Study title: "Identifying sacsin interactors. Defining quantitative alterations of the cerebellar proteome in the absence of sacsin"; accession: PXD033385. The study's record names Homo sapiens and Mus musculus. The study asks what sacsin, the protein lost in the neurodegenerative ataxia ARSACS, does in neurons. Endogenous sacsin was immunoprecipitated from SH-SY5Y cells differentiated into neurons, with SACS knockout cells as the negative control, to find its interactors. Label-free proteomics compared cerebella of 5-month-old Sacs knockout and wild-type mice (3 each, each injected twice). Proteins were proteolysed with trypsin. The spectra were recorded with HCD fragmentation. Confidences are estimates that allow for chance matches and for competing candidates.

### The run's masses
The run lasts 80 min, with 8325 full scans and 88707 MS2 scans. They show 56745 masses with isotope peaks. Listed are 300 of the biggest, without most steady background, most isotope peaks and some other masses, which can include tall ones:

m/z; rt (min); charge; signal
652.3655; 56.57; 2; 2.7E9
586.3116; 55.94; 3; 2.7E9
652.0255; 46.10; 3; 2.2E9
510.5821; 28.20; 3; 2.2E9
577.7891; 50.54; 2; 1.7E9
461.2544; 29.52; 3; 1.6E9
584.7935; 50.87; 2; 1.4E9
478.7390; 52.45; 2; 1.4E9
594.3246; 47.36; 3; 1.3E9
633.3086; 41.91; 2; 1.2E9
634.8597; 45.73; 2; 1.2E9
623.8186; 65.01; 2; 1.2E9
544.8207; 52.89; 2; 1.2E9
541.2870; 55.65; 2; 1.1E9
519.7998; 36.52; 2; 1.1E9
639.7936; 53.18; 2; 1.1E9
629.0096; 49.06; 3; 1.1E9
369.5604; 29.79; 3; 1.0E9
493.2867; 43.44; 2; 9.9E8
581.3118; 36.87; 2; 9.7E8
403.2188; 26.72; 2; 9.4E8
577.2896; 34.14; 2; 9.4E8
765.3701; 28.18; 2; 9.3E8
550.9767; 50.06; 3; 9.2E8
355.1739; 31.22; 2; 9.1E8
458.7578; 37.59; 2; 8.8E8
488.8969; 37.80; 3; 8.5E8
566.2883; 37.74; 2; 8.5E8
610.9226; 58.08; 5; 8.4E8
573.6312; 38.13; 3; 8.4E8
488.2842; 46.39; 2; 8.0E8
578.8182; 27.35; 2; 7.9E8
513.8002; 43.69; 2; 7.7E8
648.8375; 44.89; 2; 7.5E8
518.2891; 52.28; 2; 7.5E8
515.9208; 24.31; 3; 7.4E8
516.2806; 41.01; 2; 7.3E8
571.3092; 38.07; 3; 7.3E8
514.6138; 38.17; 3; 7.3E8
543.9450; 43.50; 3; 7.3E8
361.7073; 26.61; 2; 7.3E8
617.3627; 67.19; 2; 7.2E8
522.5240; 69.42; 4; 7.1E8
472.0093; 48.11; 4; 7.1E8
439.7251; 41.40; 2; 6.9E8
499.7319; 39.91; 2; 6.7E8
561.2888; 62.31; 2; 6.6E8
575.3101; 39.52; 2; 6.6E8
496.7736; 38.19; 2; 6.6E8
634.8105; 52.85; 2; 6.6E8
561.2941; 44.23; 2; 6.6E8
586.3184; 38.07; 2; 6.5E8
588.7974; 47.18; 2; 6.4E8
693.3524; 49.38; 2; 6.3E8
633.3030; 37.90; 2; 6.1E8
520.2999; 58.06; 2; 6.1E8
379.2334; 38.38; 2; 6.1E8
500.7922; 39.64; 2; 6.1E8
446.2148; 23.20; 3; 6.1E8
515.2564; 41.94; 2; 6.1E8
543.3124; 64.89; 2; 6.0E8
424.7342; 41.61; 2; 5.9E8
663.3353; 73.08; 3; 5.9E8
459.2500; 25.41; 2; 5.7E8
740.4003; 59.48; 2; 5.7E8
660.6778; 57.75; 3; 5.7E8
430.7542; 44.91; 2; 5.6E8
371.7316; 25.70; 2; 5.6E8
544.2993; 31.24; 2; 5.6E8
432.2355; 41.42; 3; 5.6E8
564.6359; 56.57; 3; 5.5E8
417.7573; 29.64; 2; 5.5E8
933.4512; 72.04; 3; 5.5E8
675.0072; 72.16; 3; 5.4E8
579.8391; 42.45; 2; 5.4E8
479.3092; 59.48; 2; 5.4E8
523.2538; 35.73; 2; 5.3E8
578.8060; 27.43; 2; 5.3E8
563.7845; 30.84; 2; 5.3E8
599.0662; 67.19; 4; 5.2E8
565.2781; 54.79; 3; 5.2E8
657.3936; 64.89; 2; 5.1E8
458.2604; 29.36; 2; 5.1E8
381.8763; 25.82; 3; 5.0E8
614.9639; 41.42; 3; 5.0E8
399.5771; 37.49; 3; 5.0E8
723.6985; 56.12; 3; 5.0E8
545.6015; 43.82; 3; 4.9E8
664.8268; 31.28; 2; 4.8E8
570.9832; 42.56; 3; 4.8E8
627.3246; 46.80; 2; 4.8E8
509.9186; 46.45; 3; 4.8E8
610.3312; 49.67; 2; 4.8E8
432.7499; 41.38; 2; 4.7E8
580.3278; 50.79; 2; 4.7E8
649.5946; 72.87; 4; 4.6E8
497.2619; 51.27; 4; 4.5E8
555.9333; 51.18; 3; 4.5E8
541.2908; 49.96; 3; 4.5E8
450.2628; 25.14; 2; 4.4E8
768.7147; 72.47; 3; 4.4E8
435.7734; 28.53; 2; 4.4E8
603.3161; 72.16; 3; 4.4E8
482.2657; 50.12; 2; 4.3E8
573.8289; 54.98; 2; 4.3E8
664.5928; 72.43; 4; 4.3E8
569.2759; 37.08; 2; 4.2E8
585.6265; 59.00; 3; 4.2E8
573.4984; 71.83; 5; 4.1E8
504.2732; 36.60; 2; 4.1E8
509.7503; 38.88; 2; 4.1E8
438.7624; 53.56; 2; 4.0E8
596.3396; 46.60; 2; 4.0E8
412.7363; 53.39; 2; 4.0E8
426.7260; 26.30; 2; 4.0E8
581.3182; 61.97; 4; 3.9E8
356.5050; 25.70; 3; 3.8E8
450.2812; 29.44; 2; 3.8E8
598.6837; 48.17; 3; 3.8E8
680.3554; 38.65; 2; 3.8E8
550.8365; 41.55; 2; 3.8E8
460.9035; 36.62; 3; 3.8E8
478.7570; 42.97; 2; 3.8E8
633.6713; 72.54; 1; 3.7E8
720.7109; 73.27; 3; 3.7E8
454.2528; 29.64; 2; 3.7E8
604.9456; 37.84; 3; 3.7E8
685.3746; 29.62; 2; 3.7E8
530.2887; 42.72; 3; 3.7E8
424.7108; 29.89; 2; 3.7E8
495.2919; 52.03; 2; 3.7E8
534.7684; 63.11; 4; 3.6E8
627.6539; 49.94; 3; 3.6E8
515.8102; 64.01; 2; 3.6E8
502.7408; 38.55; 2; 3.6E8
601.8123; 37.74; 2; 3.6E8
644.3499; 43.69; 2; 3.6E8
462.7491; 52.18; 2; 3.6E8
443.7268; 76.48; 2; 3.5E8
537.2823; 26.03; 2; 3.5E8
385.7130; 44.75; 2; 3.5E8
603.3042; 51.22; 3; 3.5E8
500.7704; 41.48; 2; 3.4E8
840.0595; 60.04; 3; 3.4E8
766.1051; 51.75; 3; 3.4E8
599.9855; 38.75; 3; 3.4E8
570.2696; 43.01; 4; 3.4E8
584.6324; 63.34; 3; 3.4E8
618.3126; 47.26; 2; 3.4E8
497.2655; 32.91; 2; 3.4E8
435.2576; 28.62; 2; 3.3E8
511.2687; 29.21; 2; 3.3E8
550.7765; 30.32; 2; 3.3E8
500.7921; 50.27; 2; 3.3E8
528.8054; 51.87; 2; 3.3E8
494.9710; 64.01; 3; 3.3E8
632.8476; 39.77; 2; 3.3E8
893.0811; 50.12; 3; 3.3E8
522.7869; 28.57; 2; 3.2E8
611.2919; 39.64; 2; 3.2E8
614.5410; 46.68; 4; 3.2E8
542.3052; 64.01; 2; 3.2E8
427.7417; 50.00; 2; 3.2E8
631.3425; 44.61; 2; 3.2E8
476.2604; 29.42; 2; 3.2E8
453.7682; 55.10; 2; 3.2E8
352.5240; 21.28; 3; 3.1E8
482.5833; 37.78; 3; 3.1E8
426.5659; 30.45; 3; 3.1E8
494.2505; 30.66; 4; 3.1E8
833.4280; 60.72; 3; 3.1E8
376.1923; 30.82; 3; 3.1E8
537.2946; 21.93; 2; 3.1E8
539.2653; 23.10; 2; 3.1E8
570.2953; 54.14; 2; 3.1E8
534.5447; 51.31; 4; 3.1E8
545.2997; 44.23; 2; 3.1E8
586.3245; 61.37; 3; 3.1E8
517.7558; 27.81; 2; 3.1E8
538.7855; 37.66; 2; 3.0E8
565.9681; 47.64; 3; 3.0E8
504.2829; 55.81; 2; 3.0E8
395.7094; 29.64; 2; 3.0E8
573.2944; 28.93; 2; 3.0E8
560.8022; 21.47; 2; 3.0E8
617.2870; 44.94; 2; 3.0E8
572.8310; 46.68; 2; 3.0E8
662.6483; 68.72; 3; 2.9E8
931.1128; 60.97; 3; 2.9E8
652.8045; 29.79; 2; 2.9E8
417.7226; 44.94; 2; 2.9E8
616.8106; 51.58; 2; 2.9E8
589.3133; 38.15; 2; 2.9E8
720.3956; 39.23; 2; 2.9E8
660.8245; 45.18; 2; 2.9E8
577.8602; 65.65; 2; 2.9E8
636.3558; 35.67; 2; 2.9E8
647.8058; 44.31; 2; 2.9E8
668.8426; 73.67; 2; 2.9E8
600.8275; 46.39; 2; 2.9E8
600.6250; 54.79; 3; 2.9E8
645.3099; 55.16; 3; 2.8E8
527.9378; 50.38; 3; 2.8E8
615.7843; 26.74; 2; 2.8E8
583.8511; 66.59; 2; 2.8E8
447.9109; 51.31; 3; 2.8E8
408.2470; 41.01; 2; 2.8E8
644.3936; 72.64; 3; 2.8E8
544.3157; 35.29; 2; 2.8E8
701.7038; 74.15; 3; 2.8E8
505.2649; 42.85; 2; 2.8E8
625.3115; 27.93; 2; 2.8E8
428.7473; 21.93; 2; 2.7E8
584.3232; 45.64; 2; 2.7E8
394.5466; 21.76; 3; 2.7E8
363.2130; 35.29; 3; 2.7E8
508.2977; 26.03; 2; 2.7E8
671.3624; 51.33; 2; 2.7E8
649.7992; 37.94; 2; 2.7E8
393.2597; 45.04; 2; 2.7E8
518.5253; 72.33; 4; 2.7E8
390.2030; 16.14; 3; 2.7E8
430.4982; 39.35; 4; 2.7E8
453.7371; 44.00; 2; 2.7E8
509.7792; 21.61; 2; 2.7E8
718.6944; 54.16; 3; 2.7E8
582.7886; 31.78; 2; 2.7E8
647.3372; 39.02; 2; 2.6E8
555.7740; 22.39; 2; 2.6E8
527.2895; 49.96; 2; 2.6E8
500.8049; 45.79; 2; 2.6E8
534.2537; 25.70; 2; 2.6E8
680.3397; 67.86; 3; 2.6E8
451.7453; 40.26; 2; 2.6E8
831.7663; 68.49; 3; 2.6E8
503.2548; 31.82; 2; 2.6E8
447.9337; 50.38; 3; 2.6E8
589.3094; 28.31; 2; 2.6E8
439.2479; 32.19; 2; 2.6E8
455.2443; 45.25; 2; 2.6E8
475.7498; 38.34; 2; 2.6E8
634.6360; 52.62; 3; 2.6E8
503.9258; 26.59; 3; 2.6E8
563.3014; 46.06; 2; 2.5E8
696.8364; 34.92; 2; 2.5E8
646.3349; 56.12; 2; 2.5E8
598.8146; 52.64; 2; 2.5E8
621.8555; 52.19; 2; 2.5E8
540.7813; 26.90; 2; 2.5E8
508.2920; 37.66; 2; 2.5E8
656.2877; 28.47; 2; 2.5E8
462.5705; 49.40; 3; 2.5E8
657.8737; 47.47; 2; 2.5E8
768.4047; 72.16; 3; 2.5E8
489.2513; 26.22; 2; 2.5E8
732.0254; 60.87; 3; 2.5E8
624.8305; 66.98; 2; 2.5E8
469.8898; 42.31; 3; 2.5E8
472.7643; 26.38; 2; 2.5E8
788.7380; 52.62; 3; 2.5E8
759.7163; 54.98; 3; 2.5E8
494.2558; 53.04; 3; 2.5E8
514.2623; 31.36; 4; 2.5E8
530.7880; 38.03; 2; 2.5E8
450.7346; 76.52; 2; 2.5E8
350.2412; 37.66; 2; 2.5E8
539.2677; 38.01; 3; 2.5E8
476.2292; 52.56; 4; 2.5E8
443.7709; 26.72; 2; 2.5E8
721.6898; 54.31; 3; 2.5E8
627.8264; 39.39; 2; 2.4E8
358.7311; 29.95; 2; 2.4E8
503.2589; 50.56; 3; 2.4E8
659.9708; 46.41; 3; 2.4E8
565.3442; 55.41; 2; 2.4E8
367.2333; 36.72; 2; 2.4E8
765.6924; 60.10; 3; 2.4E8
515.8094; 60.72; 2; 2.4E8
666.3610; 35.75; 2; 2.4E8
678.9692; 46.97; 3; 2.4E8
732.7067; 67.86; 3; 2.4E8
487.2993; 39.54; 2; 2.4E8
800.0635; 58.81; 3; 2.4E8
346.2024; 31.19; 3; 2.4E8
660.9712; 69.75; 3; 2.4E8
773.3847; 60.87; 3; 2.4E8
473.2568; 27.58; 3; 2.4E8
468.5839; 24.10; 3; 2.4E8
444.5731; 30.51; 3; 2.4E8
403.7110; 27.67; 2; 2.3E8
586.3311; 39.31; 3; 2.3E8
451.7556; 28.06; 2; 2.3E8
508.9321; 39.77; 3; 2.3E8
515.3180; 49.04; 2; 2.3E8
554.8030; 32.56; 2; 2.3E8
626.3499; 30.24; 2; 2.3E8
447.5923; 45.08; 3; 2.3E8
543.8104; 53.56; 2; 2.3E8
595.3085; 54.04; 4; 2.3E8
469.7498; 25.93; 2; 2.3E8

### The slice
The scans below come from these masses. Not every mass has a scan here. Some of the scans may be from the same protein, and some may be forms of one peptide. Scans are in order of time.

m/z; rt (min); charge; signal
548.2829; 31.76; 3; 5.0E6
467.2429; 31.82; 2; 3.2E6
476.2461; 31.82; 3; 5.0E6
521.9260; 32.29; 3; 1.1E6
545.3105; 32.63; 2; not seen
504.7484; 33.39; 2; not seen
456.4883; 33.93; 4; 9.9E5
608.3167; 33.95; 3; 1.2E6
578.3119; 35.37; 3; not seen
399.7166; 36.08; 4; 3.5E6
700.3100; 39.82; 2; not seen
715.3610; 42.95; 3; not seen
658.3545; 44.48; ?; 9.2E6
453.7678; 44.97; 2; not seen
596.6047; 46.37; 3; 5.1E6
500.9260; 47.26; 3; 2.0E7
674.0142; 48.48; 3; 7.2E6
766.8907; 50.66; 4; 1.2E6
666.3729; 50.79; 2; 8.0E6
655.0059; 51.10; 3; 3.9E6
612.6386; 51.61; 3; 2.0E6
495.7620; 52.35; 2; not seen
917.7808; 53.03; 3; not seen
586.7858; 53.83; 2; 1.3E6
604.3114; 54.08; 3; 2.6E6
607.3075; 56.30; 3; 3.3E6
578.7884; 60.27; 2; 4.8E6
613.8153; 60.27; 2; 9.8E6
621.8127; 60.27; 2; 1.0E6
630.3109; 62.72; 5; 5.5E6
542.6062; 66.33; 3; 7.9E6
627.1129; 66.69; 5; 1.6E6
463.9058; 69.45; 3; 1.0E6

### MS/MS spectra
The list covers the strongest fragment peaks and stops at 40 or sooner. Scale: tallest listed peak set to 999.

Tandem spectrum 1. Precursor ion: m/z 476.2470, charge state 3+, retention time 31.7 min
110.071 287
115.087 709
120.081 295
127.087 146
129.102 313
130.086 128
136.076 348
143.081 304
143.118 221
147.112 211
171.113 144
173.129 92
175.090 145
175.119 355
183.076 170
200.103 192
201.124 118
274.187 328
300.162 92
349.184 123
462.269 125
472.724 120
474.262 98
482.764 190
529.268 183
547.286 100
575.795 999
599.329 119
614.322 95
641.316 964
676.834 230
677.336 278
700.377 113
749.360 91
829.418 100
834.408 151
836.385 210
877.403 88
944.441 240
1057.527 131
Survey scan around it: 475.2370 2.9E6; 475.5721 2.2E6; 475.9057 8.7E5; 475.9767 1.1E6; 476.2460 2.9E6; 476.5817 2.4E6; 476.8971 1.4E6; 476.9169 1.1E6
Fragment annotation:
y1 +R 175.119
y3 +SS 349.184
y4 +I 462.269
y5 +H 599.329
y5^2 300.162
y6 +T 700.377
y7 +E 829.418
y8 +D 944.441
y8^2 472.724
y9 +L 1057.527
y9^2 529.268
y11^2 +GI 614.322
b2 +AQ 200.103
b2-NH3 183.076
immonium H 110.071
Assignment: AQGILDETHISSR
Estimated probability: 99%
Other contenders: nothing close

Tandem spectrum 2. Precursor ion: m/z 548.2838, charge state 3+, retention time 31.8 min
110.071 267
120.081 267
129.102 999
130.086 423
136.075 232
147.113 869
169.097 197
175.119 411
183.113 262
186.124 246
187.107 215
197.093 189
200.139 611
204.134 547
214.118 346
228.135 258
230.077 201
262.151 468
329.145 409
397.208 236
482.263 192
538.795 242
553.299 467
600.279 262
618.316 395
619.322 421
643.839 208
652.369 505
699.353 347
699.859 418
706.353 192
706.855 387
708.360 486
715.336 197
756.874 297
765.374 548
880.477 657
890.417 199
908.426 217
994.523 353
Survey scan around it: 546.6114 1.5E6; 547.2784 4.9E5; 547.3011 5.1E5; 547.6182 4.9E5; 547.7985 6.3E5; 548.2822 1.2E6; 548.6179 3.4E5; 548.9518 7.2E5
Fragment annotation:
y1 +K 147.113
y10^2 643.839
y11^2 +E 708.360
y12^2 +N 765.374
b2 +LN 228.135
y1-H2O 129.102
y1-NH3 130.086
y11-H2O^2 699.353
y11-NH3^2 699.859
y12-NH3^2 756.874
a2 200.139
Assignment: LNEQQELQRDIEK
Estimated probability: 90%
Other contenders: nothing close

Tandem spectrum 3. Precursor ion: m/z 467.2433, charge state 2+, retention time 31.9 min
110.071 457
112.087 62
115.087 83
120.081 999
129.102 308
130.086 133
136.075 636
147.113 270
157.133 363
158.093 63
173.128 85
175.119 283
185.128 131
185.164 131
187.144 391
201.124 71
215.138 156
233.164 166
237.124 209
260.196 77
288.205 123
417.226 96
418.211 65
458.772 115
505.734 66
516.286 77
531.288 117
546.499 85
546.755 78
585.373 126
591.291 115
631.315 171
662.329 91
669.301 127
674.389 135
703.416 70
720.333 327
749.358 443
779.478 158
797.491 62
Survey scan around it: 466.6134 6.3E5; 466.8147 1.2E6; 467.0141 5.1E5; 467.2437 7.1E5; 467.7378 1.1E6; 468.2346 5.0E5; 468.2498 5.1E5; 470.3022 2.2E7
Fragment annotation:
y1 +R 175.119
y4 +LQD 531.288
y5 +M 662.329
y6 +S 749.358
b2 +AL 185.128
b5 +SML 516.286
y1-NH3 158.093
a2 157.133
immonium R-NH3 112.087
Assignment: ALSMLQDR
Estimated probability: 99%
Other contenders: nothing close

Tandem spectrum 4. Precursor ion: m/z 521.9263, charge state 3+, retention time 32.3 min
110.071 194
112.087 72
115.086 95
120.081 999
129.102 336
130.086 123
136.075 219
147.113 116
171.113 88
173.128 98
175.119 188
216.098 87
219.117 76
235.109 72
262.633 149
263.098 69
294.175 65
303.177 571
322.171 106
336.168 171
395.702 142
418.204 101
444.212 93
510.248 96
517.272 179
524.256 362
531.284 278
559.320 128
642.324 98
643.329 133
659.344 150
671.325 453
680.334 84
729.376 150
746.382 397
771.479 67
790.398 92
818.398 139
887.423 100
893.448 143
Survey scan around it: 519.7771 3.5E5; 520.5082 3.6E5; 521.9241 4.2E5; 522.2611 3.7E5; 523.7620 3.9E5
Fragment annotation:
y1 +R 175.119
y2 +Q 303.177
y3 +D 418.204
y4 +L 531.284
y5 +Q 659.344
y6 +S 746.382
y7 +F 893.448
b4 524.256
b4^2 262.633
b5 +F 671.325
b5^2 336.168
b6 +F 818.398
y5-NH3 642.324
b7-H2O 887.423
b7-H2O^2 444.212
a5 643.329
a6 790.398
internal-SQ 216.098
internal-FS 235.109
immonium H 110.071
immonium R-NH3 112.087
immonium F 120.081
Assignment: RHTEFFSQLDQR
Estimated probability: 99%
Other contenders: nothing close

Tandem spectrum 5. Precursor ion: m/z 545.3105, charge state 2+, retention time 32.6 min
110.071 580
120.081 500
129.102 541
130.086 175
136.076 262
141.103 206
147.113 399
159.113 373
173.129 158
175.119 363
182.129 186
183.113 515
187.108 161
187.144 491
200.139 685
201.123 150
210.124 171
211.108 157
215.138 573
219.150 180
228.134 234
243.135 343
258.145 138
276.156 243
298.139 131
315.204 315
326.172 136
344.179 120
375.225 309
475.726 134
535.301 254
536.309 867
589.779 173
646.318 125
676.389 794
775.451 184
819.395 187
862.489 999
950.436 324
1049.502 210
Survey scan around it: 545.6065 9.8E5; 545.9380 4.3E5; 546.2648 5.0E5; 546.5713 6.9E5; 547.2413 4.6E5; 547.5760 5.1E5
Fragment annotation:
y1 +K 147.113
y2 +E 276.156
y3 +V 375.225
y6 +STI 676.389
y7 +V 775.451
y8 +S 862.489
b2 +QV 228.134
y1-H2O 129.102
y1-NH3 130.086
y2-H2O 258.145
b2-H2O 210.124
b2-NH3 211.108
b3-NH3 298.139
a2 200.139
p-H2O^2 536.309
internal-VS-CO 159.113
internal-VS 187.108
internal-TI-CO 187.144
internal-TI 215.138
Assignment: QVSVSTIVEK
Estimated probability: 99%
Other contenders: nothing close

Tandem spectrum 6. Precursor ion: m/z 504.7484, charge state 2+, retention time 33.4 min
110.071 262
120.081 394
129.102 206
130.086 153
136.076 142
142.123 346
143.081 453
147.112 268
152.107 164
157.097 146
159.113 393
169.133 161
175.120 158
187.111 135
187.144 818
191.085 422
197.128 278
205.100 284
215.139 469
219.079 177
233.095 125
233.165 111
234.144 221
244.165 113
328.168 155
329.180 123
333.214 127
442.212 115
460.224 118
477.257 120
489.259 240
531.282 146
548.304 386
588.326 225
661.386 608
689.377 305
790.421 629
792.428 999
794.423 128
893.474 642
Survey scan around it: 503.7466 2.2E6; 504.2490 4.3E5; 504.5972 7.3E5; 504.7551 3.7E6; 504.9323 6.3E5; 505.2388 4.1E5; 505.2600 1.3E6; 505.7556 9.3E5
Fragment annotation:
y1 +R 175.120
y3 +WQ 489.259
y4 +V 588.326
y5 +T 689.377
y6 +T 790.421
b2 +SM 219.079
a2 191.085
Assignment: SMTTVWQR
Estimated probability: 99%
Other contenders: nothing close
Apparently also in the isolation window: LTMLNTVSK, charge 2, m/z 503.78; its peaks: y1 147.112, b2 215.139, y2 234.144, y3 333.214, y5 548.304, y6 661.386, y7 792.428, y8 893.474

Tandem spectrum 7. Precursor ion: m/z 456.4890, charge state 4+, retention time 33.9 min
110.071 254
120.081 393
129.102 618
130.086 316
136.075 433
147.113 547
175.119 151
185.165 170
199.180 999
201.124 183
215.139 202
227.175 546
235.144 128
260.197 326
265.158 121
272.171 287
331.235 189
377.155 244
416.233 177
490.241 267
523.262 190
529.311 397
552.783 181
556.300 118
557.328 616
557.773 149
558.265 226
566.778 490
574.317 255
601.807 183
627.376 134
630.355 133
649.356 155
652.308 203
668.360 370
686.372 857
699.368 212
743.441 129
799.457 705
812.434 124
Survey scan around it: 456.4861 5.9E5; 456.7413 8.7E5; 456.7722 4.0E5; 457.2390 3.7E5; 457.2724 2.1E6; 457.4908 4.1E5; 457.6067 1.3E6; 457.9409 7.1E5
Fragment annotation:
y1 +K 147.113
y2 +L 260.197
y3 +A 331.235
y5 +EN 574.317
y11^2 601.807
y1-H2O 129.102
y1-NH3 130.086
y5-H2O 556.300
y12-H2O^2 649.356
b3-H2O 377.155
b4-H2O 490.241
b9-H2O^2 523.262
b10-H2O^2 566.778
immonium H 110.071
Assignment: EQHLLGDRNSVENALK
Estimated probability: 90%
Other contenders: nothing close

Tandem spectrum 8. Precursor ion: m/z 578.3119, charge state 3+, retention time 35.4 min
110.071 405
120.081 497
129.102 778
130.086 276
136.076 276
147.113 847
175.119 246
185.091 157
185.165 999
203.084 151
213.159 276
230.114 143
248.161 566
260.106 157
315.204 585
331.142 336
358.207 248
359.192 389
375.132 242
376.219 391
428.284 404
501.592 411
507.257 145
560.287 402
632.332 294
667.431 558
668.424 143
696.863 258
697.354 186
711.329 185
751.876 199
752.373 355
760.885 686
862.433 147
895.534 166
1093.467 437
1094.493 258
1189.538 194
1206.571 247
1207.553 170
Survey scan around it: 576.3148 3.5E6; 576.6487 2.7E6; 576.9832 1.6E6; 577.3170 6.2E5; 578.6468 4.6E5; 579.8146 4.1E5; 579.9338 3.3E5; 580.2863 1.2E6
Fragment annotation:
y1 +K 147.113
y3 +PA 315.204
y4 +L 428.284
y11^2 632.332
y12^2 +E 696.863
y13^2 +Q 760.885
b2 +LV 213.159
y1-H2O 129.102
y1-NH3 130.086
y13-H2O^2 751.876
y13-NH3^2 752.373
a2 185.165
immonium Y 136.076
Assignment: LVQESSNRLYDLPAK
Estimated probability: 90%
Other contenders: nothing close

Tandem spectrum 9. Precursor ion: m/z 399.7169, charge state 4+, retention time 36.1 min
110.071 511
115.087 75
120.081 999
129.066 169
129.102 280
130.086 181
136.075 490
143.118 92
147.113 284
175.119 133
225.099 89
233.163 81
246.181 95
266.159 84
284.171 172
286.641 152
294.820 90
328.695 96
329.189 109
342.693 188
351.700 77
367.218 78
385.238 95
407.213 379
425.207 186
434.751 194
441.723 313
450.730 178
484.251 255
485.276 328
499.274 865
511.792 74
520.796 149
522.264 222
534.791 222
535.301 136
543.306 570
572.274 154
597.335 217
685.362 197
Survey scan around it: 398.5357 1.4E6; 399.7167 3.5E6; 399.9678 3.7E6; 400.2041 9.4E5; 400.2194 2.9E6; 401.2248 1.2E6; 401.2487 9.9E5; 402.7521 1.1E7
Fragment annotation:
y1 +K 147.113
y2 +H 284.171
y4 +AE 484.251
y5 +L 597.335
b3 +RMH 425.207
b4 +F 572.274
b4^2 286.641
b5 +L 685.362
b6^2 +Q 407.213
b7^2 +S 450.730
y1-H2O 129.102
y1-NH3 130.086
y2-H2O 266.159
b7-H2O^2 441.723
immonium H 110.071
immonium F 120.081
Assignment: RMHFLQSVLAEHK
Estimated probability: 99%
Other contenders: nothing close

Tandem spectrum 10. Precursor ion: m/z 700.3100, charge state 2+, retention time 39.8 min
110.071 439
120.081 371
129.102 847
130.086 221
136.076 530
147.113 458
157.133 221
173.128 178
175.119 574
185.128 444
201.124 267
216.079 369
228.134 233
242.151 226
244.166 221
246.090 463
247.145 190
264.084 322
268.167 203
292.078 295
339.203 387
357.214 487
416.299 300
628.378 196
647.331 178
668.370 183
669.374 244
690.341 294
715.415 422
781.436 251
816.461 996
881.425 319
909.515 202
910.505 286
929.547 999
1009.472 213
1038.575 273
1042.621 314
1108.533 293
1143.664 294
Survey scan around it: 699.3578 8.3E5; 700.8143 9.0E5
Fragment annotation:
y1 +K 147.113
y6 881.425
y7 +Q 1009.472
y8 +V 1108.533
b2 +C[Carbamidomethyl]M 292.078
y1-H2O 129.102
y1-NH3 130.086
a2 264.084
immonium Y 136.076
Assignment: C[Carbamidomethyl]MVQWQEYQK
Estimated probability: 90%
Other contenders: nothing close

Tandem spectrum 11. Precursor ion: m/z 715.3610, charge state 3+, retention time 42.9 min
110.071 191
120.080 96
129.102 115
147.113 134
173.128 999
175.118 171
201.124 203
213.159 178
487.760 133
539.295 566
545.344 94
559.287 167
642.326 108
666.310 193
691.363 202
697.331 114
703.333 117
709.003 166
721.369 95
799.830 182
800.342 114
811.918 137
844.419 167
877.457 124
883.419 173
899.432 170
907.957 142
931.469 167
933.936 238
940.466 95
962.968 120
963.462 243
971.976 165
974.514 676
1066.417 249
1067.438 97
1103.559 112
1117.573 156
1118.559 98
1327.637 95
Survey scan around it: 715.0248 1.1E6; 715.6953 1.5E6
Fragment annotation:
y1 +K 147.113
y6 691.363
y8 +SV 877.457
y9 +P 974.514
y9^2 487.760
y10 +E 1103.559
y12 +SH 1327.637
y16^2 907.957
y17^2 +Q 971.976
b2 +SL 201.124
b6 703.333
y1-H2O 129.102
y16-NH3^2 899.432
y17-H2O^2 962.968
y17-NH3^2 963.462
a2 173.128
internal-VL 213.159
immonium H 110.071
Assignment: SLQQM[Oxidation]VLSHEPSVTSVQEK via the M+1 peak
Estimated probability: 98%
Other contenders: nothing close

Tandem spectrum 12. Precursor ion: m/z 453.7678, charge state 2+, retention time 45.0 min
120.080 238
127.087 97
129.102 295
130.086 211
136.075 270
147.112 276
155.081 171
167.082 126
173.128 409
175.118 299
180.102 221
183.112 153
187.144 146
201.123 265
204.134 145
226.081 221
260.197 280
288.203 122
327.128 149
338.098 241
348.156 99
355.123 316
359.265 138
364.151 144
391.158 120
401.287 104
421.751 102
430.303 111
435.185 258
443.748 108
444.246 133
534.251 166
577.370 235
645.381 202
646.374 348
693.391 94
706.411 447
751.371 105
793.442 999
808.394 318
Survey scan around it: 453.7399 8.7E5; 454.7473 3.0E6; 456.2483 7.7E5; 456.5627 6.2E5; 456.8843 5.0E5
Fragment annotation:
y1 +K 147.112
y2 +L 260.197
y3 +V 359.265
y4 +A 430.303
y5 +F 577.370
y6 +E 706.411
y7 +S 793.442
b2 +LS 201.123
y1-H2O 129.102
y1-NH3 130.086
b2-H2O 183.112
a2 173.128
internal-EFA 348.156
internal-SEF 364.151
internal-SEFA 435.185
immonium F 120.080
Assignment: LSEFAVLK
Estimated probability: 99%
Other contenders: nothing close

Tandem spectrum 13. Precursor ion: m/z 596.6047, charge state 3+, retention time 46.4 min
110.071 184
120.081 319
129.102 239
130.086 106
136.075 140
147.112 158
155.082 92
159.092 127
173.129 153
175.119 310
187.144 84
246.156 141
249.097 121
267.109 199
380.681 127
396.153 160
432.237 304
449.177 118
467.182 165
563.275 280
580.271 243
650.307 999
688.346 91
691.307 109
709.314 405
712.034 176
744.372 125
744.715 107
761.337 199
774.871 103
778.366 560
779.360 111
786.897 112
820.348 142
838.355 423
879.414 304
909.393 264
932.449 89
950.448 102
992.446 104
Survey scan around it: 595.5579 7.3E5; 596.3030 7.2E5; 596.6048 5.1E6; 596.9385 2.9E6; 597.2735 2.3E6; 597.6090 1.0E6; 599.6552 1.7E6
Fragment annotation:
y1 +R 175.119
y2 +A 246.156
y3 +W 432.237
y4 +M 563.275
y5 +S 650.307
y6 +Q 778.366
y7 +T 879.414
y8 +A 950.448
b2 +EH 267.109
b3 +E 396.153
b5 +AL 580.271
b6 +E 709.314
b7 +E 838.355
b8 +A 909.393
y6-NH3 761.337
y6-H2O^2 380.681
b2-H2O 249.097
b4-H2O 449.177
b6-H2O 691.307
b7-H2O 820.348
immonium H 110.071
immonium W 159.092
Assignment: EHEALEEATQSMWAR
Estimated probability: 99%
Other contenders: nothing close

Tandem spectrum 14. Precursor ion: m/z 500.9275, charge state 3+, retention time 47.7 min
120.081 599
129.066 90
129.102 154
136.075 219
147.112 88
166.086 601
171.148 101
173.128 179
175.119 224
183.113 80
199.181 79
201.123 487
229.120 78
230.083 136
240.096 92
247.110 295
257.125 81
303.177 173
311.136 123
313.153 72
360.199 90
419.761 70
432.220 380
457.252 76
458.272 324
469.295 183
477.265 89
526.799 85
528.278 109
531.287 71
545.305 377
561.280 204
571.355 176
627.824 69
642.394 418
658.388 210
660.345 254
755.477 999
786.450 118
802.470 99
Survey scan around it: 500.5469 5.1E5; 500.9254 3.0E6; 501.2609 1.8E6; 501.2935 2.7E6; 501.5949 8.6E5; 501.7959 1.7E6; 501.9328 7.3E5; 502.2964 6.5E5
Fragment annotation:
y1 +R 175.119
y2 +Q 303.177
y3 +E 432.220
y4 +I 545.305
y5 +L 658.388
y6 +Q 786.450
b2 +DI 229.120
y4-NH3 528.278
y10-H2O^2 627.824
a2 201.123
Assignment: DIQQTEQLIEQR
Estimated probability: 99%
Other contenders: nothing close
Apparently also in the isolation window: VM[Oxidation]LALPSVR, charge 2, m/z 501.29; its peaks: b2 247.110, y4 458.272, y5 571.355, y6 642.394, y7 755.477

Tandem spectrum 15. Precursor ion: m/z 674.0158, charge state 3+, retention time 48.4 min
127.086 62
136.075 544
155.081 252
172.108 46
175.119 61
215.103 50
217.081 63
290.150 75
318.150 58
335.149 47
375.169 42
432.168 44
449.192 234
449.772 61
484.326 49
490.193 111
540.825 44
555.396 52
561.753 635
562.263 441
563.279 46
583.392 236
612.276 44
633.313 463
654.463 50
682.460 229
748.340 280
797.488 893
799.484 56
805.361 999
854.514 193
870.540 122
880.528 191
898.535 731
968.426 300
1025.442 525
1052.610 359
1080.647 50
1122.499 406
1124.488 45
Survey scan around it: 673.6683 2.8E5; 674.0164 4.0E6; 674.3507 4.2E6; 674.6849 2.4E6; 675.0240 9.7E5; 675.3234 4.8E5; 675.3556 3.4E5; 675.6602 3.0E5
Fragment annotation:
y1 +R 175.119
y2 +C[Carbamidomethyl] 335.149
y3 +N 449.192
y5 +AI 633.313
y6 +D 748.340
y7 +G 805.361
y8 +Y 968.426
y9 +G 1025.442
y10 +P 1122.499
y10^2 561.753
y11^2 +T 612.276
b4 484.326
b5 +V 583.392
b6 +V 682.460
b7 +D 797.488
b8 +T 898.535
b8^2 449.772
b10 +PG 1052.610
y3-NH3 432.168
b2-NH3^2 127.086
b8-H2O 880.528
a5 555.396
a6 654.463
a8 870.540
internal-PG 155.081
internal-VD 215.103
internal-DT 217.081
internal-PGYGD 490.193
immonium Y 136.075
Assignment: LRLTVVDTPGYGDAINC[Carbamidomethyl]R
Estimated probability: 99%
Other contenders: nothing close

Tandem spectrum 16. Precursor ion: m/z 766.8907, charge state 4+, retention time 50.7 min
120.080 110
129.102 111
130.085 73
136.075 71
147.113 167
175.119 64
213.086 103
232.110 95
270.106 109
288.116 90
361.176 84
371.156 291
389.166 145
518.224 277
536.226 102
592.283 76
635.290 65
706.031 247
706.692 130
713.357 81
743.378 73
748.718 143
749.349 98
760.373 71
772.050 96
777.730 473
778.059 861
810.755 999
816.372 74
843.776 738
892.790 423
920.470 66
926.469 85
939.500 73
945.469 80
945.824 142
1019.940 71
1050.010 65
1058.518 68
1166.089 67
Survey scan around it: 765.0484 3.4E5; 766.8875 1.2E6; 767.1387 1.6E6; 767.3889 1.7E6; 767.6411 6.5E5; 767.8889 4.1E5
Fragment annotation:
y1 +K 147.113
y6 592.283
y20^3 706.031
y21^3 +Q 748.718
y22^2 +S 1166.089
y22^3 777.730
y23^3 +V 810.755
y24^3 +V 843.776
y25^3 +F 892.790
y26^3 +T 926.469
y27^3 +G 945.469
b3 +[Acetyl]-STG 288.116
b4 +T 389.166
b5 +F 536.226
y1-H2O 129.102
y1-NH3 130.085
y20-NH3^2 1050.010
b2-H2O 213.086
b3-H2O 270.106
b4-H2O 371.156
b5-H2O 518.224
immonium F 120.080
immonium Y 136.075
y22^3 M+1 778.059
Assignment: [Acetyl]-STGTFVVSQPLNYRGGARVEPVDASGTEK
Estimated probability: 40%
Other contenders: nothing close

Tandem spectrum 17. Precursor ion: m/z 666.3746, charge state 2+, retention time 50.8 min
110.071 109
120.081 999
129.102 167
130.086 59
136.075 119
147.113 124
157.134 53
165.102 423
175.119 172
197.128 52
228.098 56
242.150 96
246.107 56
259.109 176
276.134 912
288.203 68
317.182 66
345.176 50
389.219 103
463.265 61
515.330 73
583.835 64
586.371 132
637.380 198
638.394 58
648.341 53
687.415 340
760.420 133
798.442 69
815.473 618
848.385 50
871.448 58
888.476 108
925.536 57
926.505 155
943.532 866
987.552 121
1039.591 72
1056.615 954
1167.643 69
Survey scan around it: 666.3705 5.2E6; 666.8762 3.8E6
Fragment annotation:
y1 +R 175.119
y2 +L 288.203
y4 +NI 515.330
y5 +A 586.371
y6 +T 687.415
y7 +Q 815.473
y8 +Q 943.532
y9 +I 1056.615
b2 +FQ 276.134
b3 +I 389.219
y7-NH3 798.442
y8-NH3 926.505
y8-H2O^2 463.265
y9-NH3 1039.591
y10-NH3 1167.643
y10-H2O^2 583.835
b2-NH3 259.109
internal-QI 242.150
immonium F 120.081
Assignment: FQIQQTANILR
Estimated probability: 99%
Other contenders: nothing close

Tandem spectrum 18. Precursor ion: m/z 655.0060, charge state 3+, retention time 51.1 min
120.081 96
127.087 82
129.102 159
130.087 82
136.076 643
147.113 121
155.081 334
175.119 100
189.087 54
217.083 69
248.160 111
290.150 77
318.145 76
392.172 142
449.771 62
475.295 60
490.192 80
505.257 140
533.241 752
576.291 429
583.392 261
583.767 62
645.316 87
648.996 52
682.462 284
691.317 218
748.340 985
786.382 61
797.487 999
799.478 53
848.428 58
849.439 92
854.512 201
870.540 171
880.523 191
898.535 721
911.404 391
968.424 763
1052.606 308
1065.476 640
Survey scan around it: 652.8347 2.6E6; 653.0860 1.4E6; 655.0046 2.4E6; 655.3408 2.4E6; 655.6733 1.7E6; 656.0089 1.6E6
Relative to scan 15, the neutral mass is about 57.03 Da lighter. Recurring here: that scan's b5, b6, b7, b8, b8^2, b10 and y1. Moved by the same mass: that scan's y3 to 392.172, y5 to 576.291, y6 to 691.317, y7 to 748.340, y8 to 911.404.
Fragment annotation:
y1 +R 175.119
y3 +NC 392.172
y4 +I 505.257
y5 +A 576.291
y6 +D 691.317
y7 +G 748.340
y8 +Y 911.404
y9 +G 968.424
y10 +P 1065.476
y10^2 533.241
y11^2 +T 583.767
b5 583.392
b6 +V 682.462
b7 +D 797.487
b8 +T 898.535
b8^2 449.771
b10 +PG 1052.606
b2-NH3^2 127.087
b8-H2O 880.523
a8 870.540
internal-PG 155.081
internal-DT-CO 189.087
internal-DT 217.083
internal-PGY 318.145
internal-PGYGD 490.192
immonium Y 136.076
Assignment: LRLTVVDTPGYGDAINCR
Estimated probability: 99%
Other contenders: nothing close

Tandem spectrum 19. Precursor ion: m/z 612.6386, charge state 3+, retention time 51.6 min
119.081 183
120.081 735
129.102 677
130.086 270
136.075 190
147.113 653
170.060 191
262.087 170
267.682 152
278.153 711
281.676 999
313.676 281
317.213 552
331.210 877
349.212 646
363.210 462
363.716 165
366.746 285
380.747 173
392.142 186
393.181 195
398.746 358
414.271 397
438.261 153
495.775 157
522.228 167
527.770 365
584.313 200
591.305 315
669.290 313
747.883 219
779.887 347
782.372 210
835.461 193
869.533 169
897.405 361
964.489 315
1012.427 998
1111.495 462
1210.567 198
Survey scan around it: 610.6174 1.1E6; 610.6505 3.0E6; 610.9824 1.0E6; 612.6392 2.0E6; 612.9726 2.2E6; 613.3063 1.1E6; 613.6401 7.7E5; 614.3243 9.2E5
Fragment annotation:
y1 +K 147.113
y2 +M 278.153
y3 +D 393.181
y4 +E 522.228
y5 +F 669.290
y6 +L 782.372
y7 +D 897.405
y8 +D 1012.427
y9 +V 1111.495
y10 +V 1210.567
b5^2 313.676
b6^2 +V 363.210
b9^2 +VDD 527.770
b10^2 +L 584.313
b13^2 +FED 779.887
y1-H2O 129.102
y1-NH3 130.086
p-CH4SO^3 591.305
internal-FED 392.142
immonium F 120.081
Assignment: RKPPM[Oxidation]VVDDLFEDMK
Estimated probability: 99%
Other contenders: nothing close

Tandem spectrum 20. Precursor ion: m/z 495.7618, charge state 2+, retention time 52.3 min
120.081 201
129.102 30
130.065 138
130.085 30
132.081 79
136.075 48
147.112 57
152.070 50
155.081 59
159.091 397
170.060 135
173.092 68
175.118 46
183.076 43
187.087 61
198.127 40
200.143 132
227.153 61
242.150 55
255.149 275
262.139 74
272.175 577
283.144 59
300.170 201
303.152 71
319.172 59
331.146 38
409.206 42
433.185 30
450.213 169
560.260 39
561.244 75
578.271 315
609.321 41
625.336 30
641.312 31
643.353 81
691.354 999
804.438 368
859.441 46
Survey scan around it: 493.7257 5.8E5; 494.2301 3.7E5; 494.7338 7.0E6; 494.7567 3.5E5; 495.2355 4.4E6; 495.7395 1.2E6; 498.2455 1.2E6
Fragment annotation:
y1 +R 175.118
y3 +SG 319.172
y4 +M 450.213
y5 +Q 578.271
y6 +L 691.354
y7 +L 804.438
b2 +WL 300.170
y4-NH3 433.185
y5-H2O 560.260
y5-NH3 561.244
a2 272.175
internal-LQ 242.150
immonium W 159.091
Assignment: WLLQMSGR
Estimated probability: 99%
Other contenders: nothing close

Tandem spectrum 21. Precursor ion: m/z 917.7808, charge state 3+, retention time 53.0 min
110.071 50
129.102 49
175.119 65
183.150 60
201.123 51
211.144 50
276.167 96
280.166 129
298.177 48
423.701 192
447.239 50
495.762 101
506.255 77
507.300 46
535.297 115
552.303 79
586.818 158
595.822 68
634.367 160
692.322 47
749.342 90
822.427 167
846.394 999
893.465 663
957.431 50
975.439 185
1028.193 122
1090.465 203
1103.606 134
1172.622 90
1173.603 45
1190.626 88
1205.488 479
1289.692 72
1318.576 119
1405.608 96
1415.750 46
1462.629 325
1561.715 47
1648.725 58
Fragment annotation:
y1 +R 175.119
y2 +T 276.167
y4 +TE 506.255
y6 +GE 692.322
y7 +G 749.342
y8 +P 846.394
y8^2 423.701
y9 +E 975.439
y10 +D 1090.465
y11 +D 1205.488
y12 +L 1318.576
y13 +S 1405.608
y14 +G 1462.629
y16 +SV 1648.725
b5 535.297
b6 +V 634.367
b8 +GM 822.427
b9 +A 893.465
b9^2 447.239
b10^2 +P 495.762
b11 +L 1103.606
b11^2 552.303
b12 +S 1190.626
b12^2 595.822
b13 +V 1289.692
y9-H2O 957.431
b12-H2O 1172.622
b12-NH3 1173.603
b12-H2O^2 586.818
b15-H2O 1415.750
a5 507.300
internal-PL-CO 183.150
internal-LS 201.123
internal-PL 211.144
internal-PLS-H2O 280.166
internal-PLS 298.177
immonium H 110.071
Assignment: LGQHVVGMAPLSVGSLDDEPGGETETR
Estimated probability: 99%
Other contenders: nothing close

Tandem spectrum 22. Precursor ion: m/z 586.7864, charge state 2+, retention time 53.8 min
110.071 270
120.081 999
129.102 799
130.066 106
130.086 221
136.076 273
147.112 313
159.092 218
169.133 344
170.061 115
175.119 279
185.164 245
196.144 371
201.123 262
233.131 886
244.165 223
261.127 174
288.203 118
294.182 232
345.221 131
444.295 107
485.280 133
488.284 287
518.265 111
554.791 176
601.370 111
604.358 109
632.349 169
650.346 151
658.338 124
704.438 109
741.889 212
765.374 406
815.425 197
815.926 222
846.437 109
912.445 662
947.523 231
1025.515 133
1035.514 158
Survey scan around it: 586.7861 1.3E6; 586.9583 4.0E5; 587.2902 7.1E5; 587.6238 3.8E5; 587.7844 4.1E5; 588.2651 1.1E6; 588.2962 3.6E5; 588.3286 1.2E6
Fragment annotation:
y1 +K 147.112
y2 +F 294.182
y5 +EVQ 650.346
y6 +D 765.374
y7 +F 912.445
y8 +L 1025.515
b2 +M[Oxidation]L 261.127
y1-H2O 129.102
y1-NH3 130.086
y5-H2O 632.349
a2 233.131
immonium F 120.081
Assignment: M[Oxidation]LFDEVQFK
Estimated probability: 99%
Other contenders: nothing close

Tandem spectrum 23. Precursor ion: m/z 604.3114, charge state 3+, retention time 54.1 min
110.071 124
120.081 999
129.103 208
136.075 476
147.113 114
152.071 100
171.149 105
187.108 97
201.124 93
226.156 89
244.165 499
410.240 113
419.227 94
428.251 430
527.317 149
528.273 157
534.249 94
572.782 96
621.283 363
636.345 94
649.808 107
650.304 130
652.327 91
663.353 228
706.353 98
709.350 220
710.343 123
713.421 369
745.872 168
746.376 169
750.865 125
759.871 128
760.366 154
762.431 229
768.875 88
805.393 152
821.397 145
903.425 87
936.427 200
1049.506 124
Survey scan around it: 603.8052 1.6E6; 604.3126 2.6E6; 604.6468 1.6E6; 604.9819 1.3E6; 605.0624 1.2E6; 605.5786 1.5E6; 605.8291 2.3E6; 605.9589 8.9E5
Fragment annotation:
y1 +K 147.113
y4 +GQS 419.227
y5 +D 534.249
y6 +S 621.283
y8 +SL 821.397
y9 +D 936.427
y10 +L 1049.506
b6 663.353
b7 +V 762.431
y1-H2O 129.103
immonium H 110.071
Assignment: LHNLQGVLDSLSDGQSK
Estimated probability: 99%
Other contenders: nothing close

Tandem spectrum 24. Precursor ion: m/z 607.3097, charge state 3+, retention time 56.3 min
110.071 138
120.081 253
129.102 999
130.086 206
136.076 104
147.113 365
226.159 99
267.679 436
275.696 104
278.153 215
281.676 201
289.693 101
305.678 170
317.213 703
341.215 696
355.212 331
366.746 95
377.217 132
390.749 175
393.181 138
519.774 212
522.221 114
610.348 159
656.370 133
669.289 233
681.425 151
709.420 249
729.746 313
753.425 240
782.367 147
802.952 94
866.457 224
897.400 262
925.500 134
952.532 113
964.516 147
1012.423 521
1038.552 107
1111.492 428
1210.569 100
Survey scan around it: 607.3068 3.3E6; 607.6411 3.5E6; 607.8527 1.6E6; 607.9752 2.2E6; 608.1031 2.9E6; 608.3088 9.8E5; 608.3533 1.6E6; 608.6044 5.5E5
Compared with scan 19, the neutral mass is about 15.99 Da lighter. Shared peaks include scan 19's y3, y4, y5, y6, y7, y8, y9 and y10. Moved by the same mass, divided by the ion's charge: that scan's b5^2 to 305.678, b6^2 to 355.212, b9^2 to 519.774.
Fragment annotation:
y1 +K 147.113
y2 +M 278.153
y3 +D 393.181
y4 +E 522.221
y5 +F 669.289
y6 +L 782.367
y7 +D 897.400
y8 +D 1012.423
y9 +V 1111.492
y10 +V 1210.569
b5 610.348
b5^2 305.678
b6 +V 709.420
b6^2 355.212
b9 +VDD 1038.552
b9^2 519.774
y1-H2O 129.102
y1-NH3 130.086
a6 681.425
immonium F 120.081
Assignment: RKPPMVVDDLFEDMK
Estimated probability: 99%
Other contenders: nothing close

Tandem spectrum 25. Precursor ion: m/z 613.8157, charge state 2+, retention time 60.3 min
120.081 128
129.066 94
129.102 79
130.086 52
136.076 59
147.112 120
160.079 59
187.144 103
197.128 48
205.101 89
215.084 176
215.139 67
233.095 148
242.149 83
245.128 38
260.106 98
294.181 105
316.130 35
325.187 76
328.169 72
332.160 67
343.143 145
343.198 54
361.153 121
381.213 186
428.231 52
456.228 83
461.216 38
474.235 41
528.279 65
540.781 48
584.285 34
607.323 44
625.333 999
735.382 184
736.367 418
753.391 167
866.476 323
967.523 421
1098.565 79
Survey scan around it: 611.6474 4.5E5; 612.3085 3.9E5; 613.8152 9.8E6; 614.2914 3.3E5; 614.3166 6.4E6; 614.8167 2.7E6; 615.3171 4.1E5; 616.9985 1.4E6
Fragment annotation:
y1 +K 147.112
y2 +F 294.181
y3 +S 381.213
y4 +F 528.279
y5 +P 625.333
y6 +Q 753.391
y7 +L 866.476
y8 +T 967.523
y9 +M 1098.565
b2 +GA 129.066
b3 +M 260.106
b4 +T 361.153
b5 +L 474.235
y1-H2O 129.102
y1-NH3 130.086
y5-H2O 607.323
y6-H2O 735.382
y6-NH3 736.367
y9-H2O^2 540.781
b4-H2O 343.143
b5-H2O 456.228
b6-H2O 584.285
internal-TL-CO 187.144
internal-TL-H2O 197.128
internal-MT-CO 205.101
internal-MT-H2O 215.084
internal-TL 215.139
internal-MT 233.095
internal-LQ 242.149
internal-PF 245.128
internal-TLQ-H2O 325.187
internal-PFS 332.160
internal-TLQ 343.198
immonium F 120.081
Assignment: GAMTLQPFSFK
Estimated probability: 99%
Other contenders: nothing close

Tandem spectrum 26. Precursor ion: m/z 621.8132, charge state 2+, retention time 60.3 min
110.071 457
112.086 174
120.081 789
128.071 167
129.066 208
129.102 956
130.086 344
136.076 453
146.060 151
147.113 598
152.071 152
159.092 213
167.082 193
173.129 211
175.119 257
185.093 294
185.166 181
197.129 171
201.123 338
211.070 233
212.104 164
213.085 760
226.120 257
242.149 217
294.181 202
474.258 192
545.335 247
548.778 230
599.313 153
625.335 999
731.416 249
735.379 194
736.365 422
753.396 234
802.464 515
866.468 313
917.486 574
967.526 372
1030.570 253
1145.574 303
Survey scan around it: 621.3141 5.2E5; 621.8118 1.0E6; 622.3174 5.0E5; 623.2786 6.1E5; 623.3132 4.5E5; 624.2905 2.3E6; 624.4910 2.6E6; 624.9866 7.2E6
Relative to scan 25, this peptide measures about 16.00 Da heavier. Recurring here: that scan's b2, y1, y2, y5, y6 and y8.
Fragment annotation:
y1 +K 147.113
y2 +F 294.181
y5 +PFS 625.335
y6 +Q 753.396
y8 +TL 967.526
b2 +GA 129.066
y1-H2O 129.102
y1-NH3 130.086
y6-H2O 735.379
y6-NH3 736.365
y9-H2O^2 548.778
b3-CH4SO 212.104
immonium F 120.081
Assignment: GAM[Oxidation]TLQPFSFK
Estimated probability: 99%
Other contenders: nothing close

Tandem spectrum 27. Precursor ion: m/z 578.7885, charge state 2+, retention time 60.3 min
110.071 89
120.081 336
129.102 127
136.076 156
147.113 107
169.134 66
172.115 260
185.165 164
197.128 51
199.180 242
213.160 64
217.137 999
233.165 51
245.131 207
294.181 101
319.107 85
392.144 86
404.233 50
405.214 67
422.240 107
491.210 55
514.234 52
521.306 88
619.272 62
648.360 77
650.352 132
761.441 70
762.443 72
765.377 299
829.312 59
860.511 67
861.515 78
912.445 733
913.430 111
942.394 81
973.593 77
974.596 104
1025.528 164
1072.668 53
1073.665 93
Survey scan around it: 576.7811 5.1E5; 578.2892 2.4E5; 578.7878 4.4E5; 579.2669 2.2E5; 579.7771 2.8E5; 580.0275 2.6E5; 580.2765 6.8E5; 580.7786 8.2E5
Against scan 22, the neutral mass is about 16.00 Da lighter. Recurring here: scan 22's y1, y2, y5, y6, y7 and y8. Shifted by that mass: scan 22's b2 to 245.131.
Fragment annotation:
y1 +K 147.113
y2 +F 294.181
y3 +Q 422.240
y4 +V 521.306
y5 +E 650.352
y6 +D 765.377
y7 +F 912.445
y8 +L 1025.528
b2 +ML 245.131
y1-H2O 129.102
y3-NH3 405.214
a2 217.137
internal-FDE 392.144
internal-FDEV 491.210
immonium F 120.081
Assignment: MLFDEVQFK
Estimated probability: 99%
Other contenders: nothing close
Apparently also in the isolation window: LLGNM[Oxidation]IVIVLGHHLGK, charge 3, m/z 577.34; its peaks: y6 648.360, y7 761.441, y8 860.511, y9 973.593, y10 1072.668

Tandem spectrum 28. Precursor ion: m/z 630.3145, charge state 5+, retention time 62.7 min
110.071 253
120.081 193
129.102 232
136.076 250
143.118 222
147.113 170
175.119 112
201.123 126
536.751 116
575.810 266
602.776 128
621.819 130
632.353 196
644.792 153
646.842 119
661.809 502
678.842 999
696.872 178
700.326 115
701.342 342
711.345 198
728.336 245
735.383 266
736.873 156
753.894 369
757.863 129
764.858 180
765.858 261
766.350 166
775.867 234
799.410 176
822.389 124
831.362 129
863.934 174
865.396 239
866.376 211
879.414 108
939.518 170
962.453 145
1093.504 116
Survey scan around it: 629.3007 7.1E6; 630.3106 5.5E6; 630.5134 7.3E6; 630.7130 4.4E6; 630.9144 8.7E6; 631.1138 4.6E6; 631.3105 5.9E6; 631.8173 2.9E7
Fragment annotation:
y1 +R 175.119
y5 728.336
y6 +H 865.396
y8 +DL 1093.504
y10^2 +TQ 661.809
y11^2 +V 711.345
y12^2 +E 775.867
b11^2 678.842
b12^2 +L 735.383
b13^2 +Q 799.410
b14^2 +E 863.934
y9-NH3^2 602.776
internal-VT 201.123
immonium H 110.071
immonium F 120.081
immonium Y 136.076
Assignment: LRTMLITHM[Oxidation]QDLQEVTQDLHYENFR
Estimated probability: 50%
Other contenders: LRTM[Oxidation]LITHMQDLQEVTQDLHYENFR [40%]
Same sequence; the site is what is uncertain.

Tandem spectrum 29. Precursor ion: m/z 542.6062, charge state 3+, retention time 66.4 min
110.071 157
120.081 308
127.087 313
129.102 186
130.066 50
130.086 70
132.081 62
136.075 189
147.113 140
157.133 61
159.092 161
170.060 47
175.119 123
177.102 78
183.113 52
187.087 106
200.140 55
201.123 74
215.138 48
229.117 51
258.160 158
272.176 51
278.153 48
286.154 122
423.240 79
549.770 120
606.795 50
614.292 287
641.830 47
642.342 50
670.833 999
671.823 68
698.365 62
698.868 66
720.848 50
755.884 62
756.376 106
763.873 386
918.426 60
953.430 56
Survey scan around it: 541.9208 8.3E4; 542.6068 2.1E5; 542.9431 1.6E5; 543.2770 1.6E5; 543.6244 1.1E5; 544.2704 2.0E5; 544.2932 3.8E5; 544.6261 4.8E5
Fragment annotation:
y1 +R 175.119
y3 +FT 423.240
y8^2 549.770
y9^2 +E 614.292
y10^2 +I 670.833
y11^2 +W 763.873
b2 +VW 286.154
a2 258.160
immonium F 120.081
immonium W 159.092
Assignment: VWIEQFERDFTR
Estimated probability: 99%
Other contenders: nothing close

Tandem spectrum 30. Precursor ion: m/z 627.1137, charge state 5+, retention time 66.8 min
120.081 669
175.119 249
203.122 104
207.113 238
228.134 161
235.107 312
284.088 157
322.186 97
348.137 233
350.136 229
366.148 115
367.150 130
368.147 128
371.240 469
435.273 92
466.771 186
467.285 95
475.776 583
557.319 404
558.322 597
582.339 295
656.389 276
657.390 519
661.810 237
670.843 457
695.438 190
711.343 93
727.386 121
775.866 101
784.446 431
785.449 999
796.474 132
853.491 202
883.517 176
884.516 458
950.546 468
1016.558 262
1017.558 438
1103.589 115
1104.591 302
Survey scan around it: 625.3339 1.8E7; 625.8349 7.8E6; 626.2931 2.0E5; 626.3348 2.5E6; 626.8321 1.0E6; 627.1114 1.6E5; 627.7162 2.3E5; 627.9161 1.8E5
Fragment annotation:
y1 +R 175.119
y2 +F 322.186
y10^2 661.810
y11^2 +V 711.343
y12^2 +E 775.866
b3 +LRT 371.240
b11^2 670.843
b12^2 +L 727.386
immonium F 120.081
Assignment: LRTMLITHMQDLQEVTQDLHYENFR
Estimated probability: 90%
Other contenders: nothing close

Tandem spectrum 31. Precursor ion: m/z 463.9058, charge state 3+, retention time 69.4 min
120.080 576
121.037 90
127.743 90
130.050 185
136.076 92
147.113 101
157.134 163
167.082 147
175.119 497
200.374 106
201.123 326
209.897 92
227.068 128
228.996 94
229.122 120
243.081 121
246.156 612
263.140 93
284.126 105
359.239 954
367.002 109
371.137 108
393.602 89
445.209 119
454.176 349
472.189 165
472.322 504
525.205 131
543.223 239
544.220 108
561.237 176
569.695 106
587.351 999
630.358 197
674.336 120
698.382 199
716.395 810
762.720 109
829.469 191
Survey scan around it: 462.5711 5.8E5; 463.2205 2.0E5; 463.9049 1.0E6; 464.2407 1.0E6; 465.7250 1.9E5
Fragment annotation:
y1 +R 175.119
y2 +A 246.156
y3 +L 359.239
y4 +L 472.322
y5 +D 587.351
y6 +E 716.395
y7 +L 829.469
b5 561.237
y6-H2O 698.382
b2-H2O 243.081
b3-H2O 371.137
b4-H2O 472.189
b5-H2O 543.223
Assignment: EMQTALEDLLAR
Estimated probability: 99%
Other contenders: nothing close

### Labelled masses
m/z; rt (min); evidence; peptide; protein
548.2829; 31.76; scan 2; LNEQQELQRDIEK; Syne1
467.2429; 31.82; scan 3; ALSMLQDR; Syne1
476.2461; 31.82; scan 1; AQGILDETHISSR; Syne1
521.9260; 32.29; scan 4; RHTEFFSQLDQR; Syne1
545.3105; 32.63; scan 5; QVSVSTIVEK; Syne1
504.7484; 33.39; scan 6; SMTTVWQR; Syne1
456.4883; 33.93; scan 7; EQHLLGDRNSVENALK; Syne1
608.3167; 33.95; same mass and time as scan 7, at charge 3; EQHLLGDRNSVENALK; Syne1
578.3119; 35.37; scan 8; LVQESSNRLYDLPAK; Syne1
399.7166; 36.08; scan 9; RMHFLQSVLAEHK; Syne1
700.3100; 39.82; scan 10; C[Carbamidomethyl]MVQWQEYQK; Syne1
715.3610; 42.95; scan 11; SLQQM[Oxidation]VLSHEPSVTSVQEK via the M+1 peak; Syne1
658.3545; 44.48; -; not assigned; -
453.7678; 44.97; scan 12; LSEFAVLK; Syne1
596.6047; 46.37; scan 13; EHEALEEATQSMWAR; Syne1
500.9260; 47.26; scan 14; DIQQTEQLIEQR; Syne1
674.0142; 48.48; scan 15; LRLTVVDTPGYGDAINC[Carbamidomethyl]R; Septin2
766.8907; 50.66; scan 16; [Acetyl]-STGTFVVSQPLNYRGGARVEPVDASGTEK (only a guess); Aldh9a1, if the peptide is right
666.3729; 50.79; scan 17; FQIQQTANILR; Syne1
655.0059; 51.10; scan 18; LRLTVVDTPGYGDAINCR; Septin2
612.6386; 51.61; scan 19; RKPPM[Oxidation]VVDDLFEDMK; Syne1
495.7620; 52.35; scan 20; WLLQMSGR; Syne1
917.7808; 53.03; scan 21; LGQHVVGMAPLSVGSLDDEPGGETETR; Tsfm
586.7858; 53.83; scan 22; M[Oxidation]LFDEVQFK; Syne1
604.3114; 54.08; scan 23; LHNLQGVLDSLSDGQSK; Syne1
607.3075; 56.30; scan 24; RKPPMVVDDLFEDMK; Syne1
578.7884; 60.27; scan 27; MLFDEVQFK; Syne1
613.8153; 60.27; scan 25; GAMTLQPFSFK; Lgi2
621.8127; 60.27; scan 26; GAM[Oxidation]TLQPFSFK; Lgi2
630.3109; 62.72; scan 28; LRTMLITHM[Oxidation]QDLQEVTQDLHYENFR (site uncertain); Septin2
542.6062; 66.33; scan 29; VWIEQFERDFTR; Syne1
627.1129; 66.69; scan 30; LRTMLITHMQDLQEVTQDLHYENFR; Septin2
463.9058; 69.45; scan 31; EMQTALEDLLAR; Syne1

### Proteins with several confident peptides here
- Scans 1, 2, 3, 4, 5, 6, 7, 8, 9, 10, 11, 12, 13, 14, 17, 19, 20, 22, 23, 24, 27, 29 and 31: 21 peptides of Nesprin-1 (Syne1, Q6ZWR6). These scans cover residues 44-58, 325-336, 962-973, 1643-1654, 1754-1766, 2444-2460, 2623-2637, 3193-3207, 3660-3672, 3859-3877, 3935-3942, 4108-4119, 4184-4193, 5097-5106, 5122-5129, 5182-5189, 5273-5280, 7050-7065, 7605-7613, 7929-7941 and 8350-8360 of its 8799 residues.
- Scans 15, 18, 28 and 30: 2 peptides of Septin-2 (Septin2, P42208). These scans cover residues 95-112 and 276-300 of its 361 residues.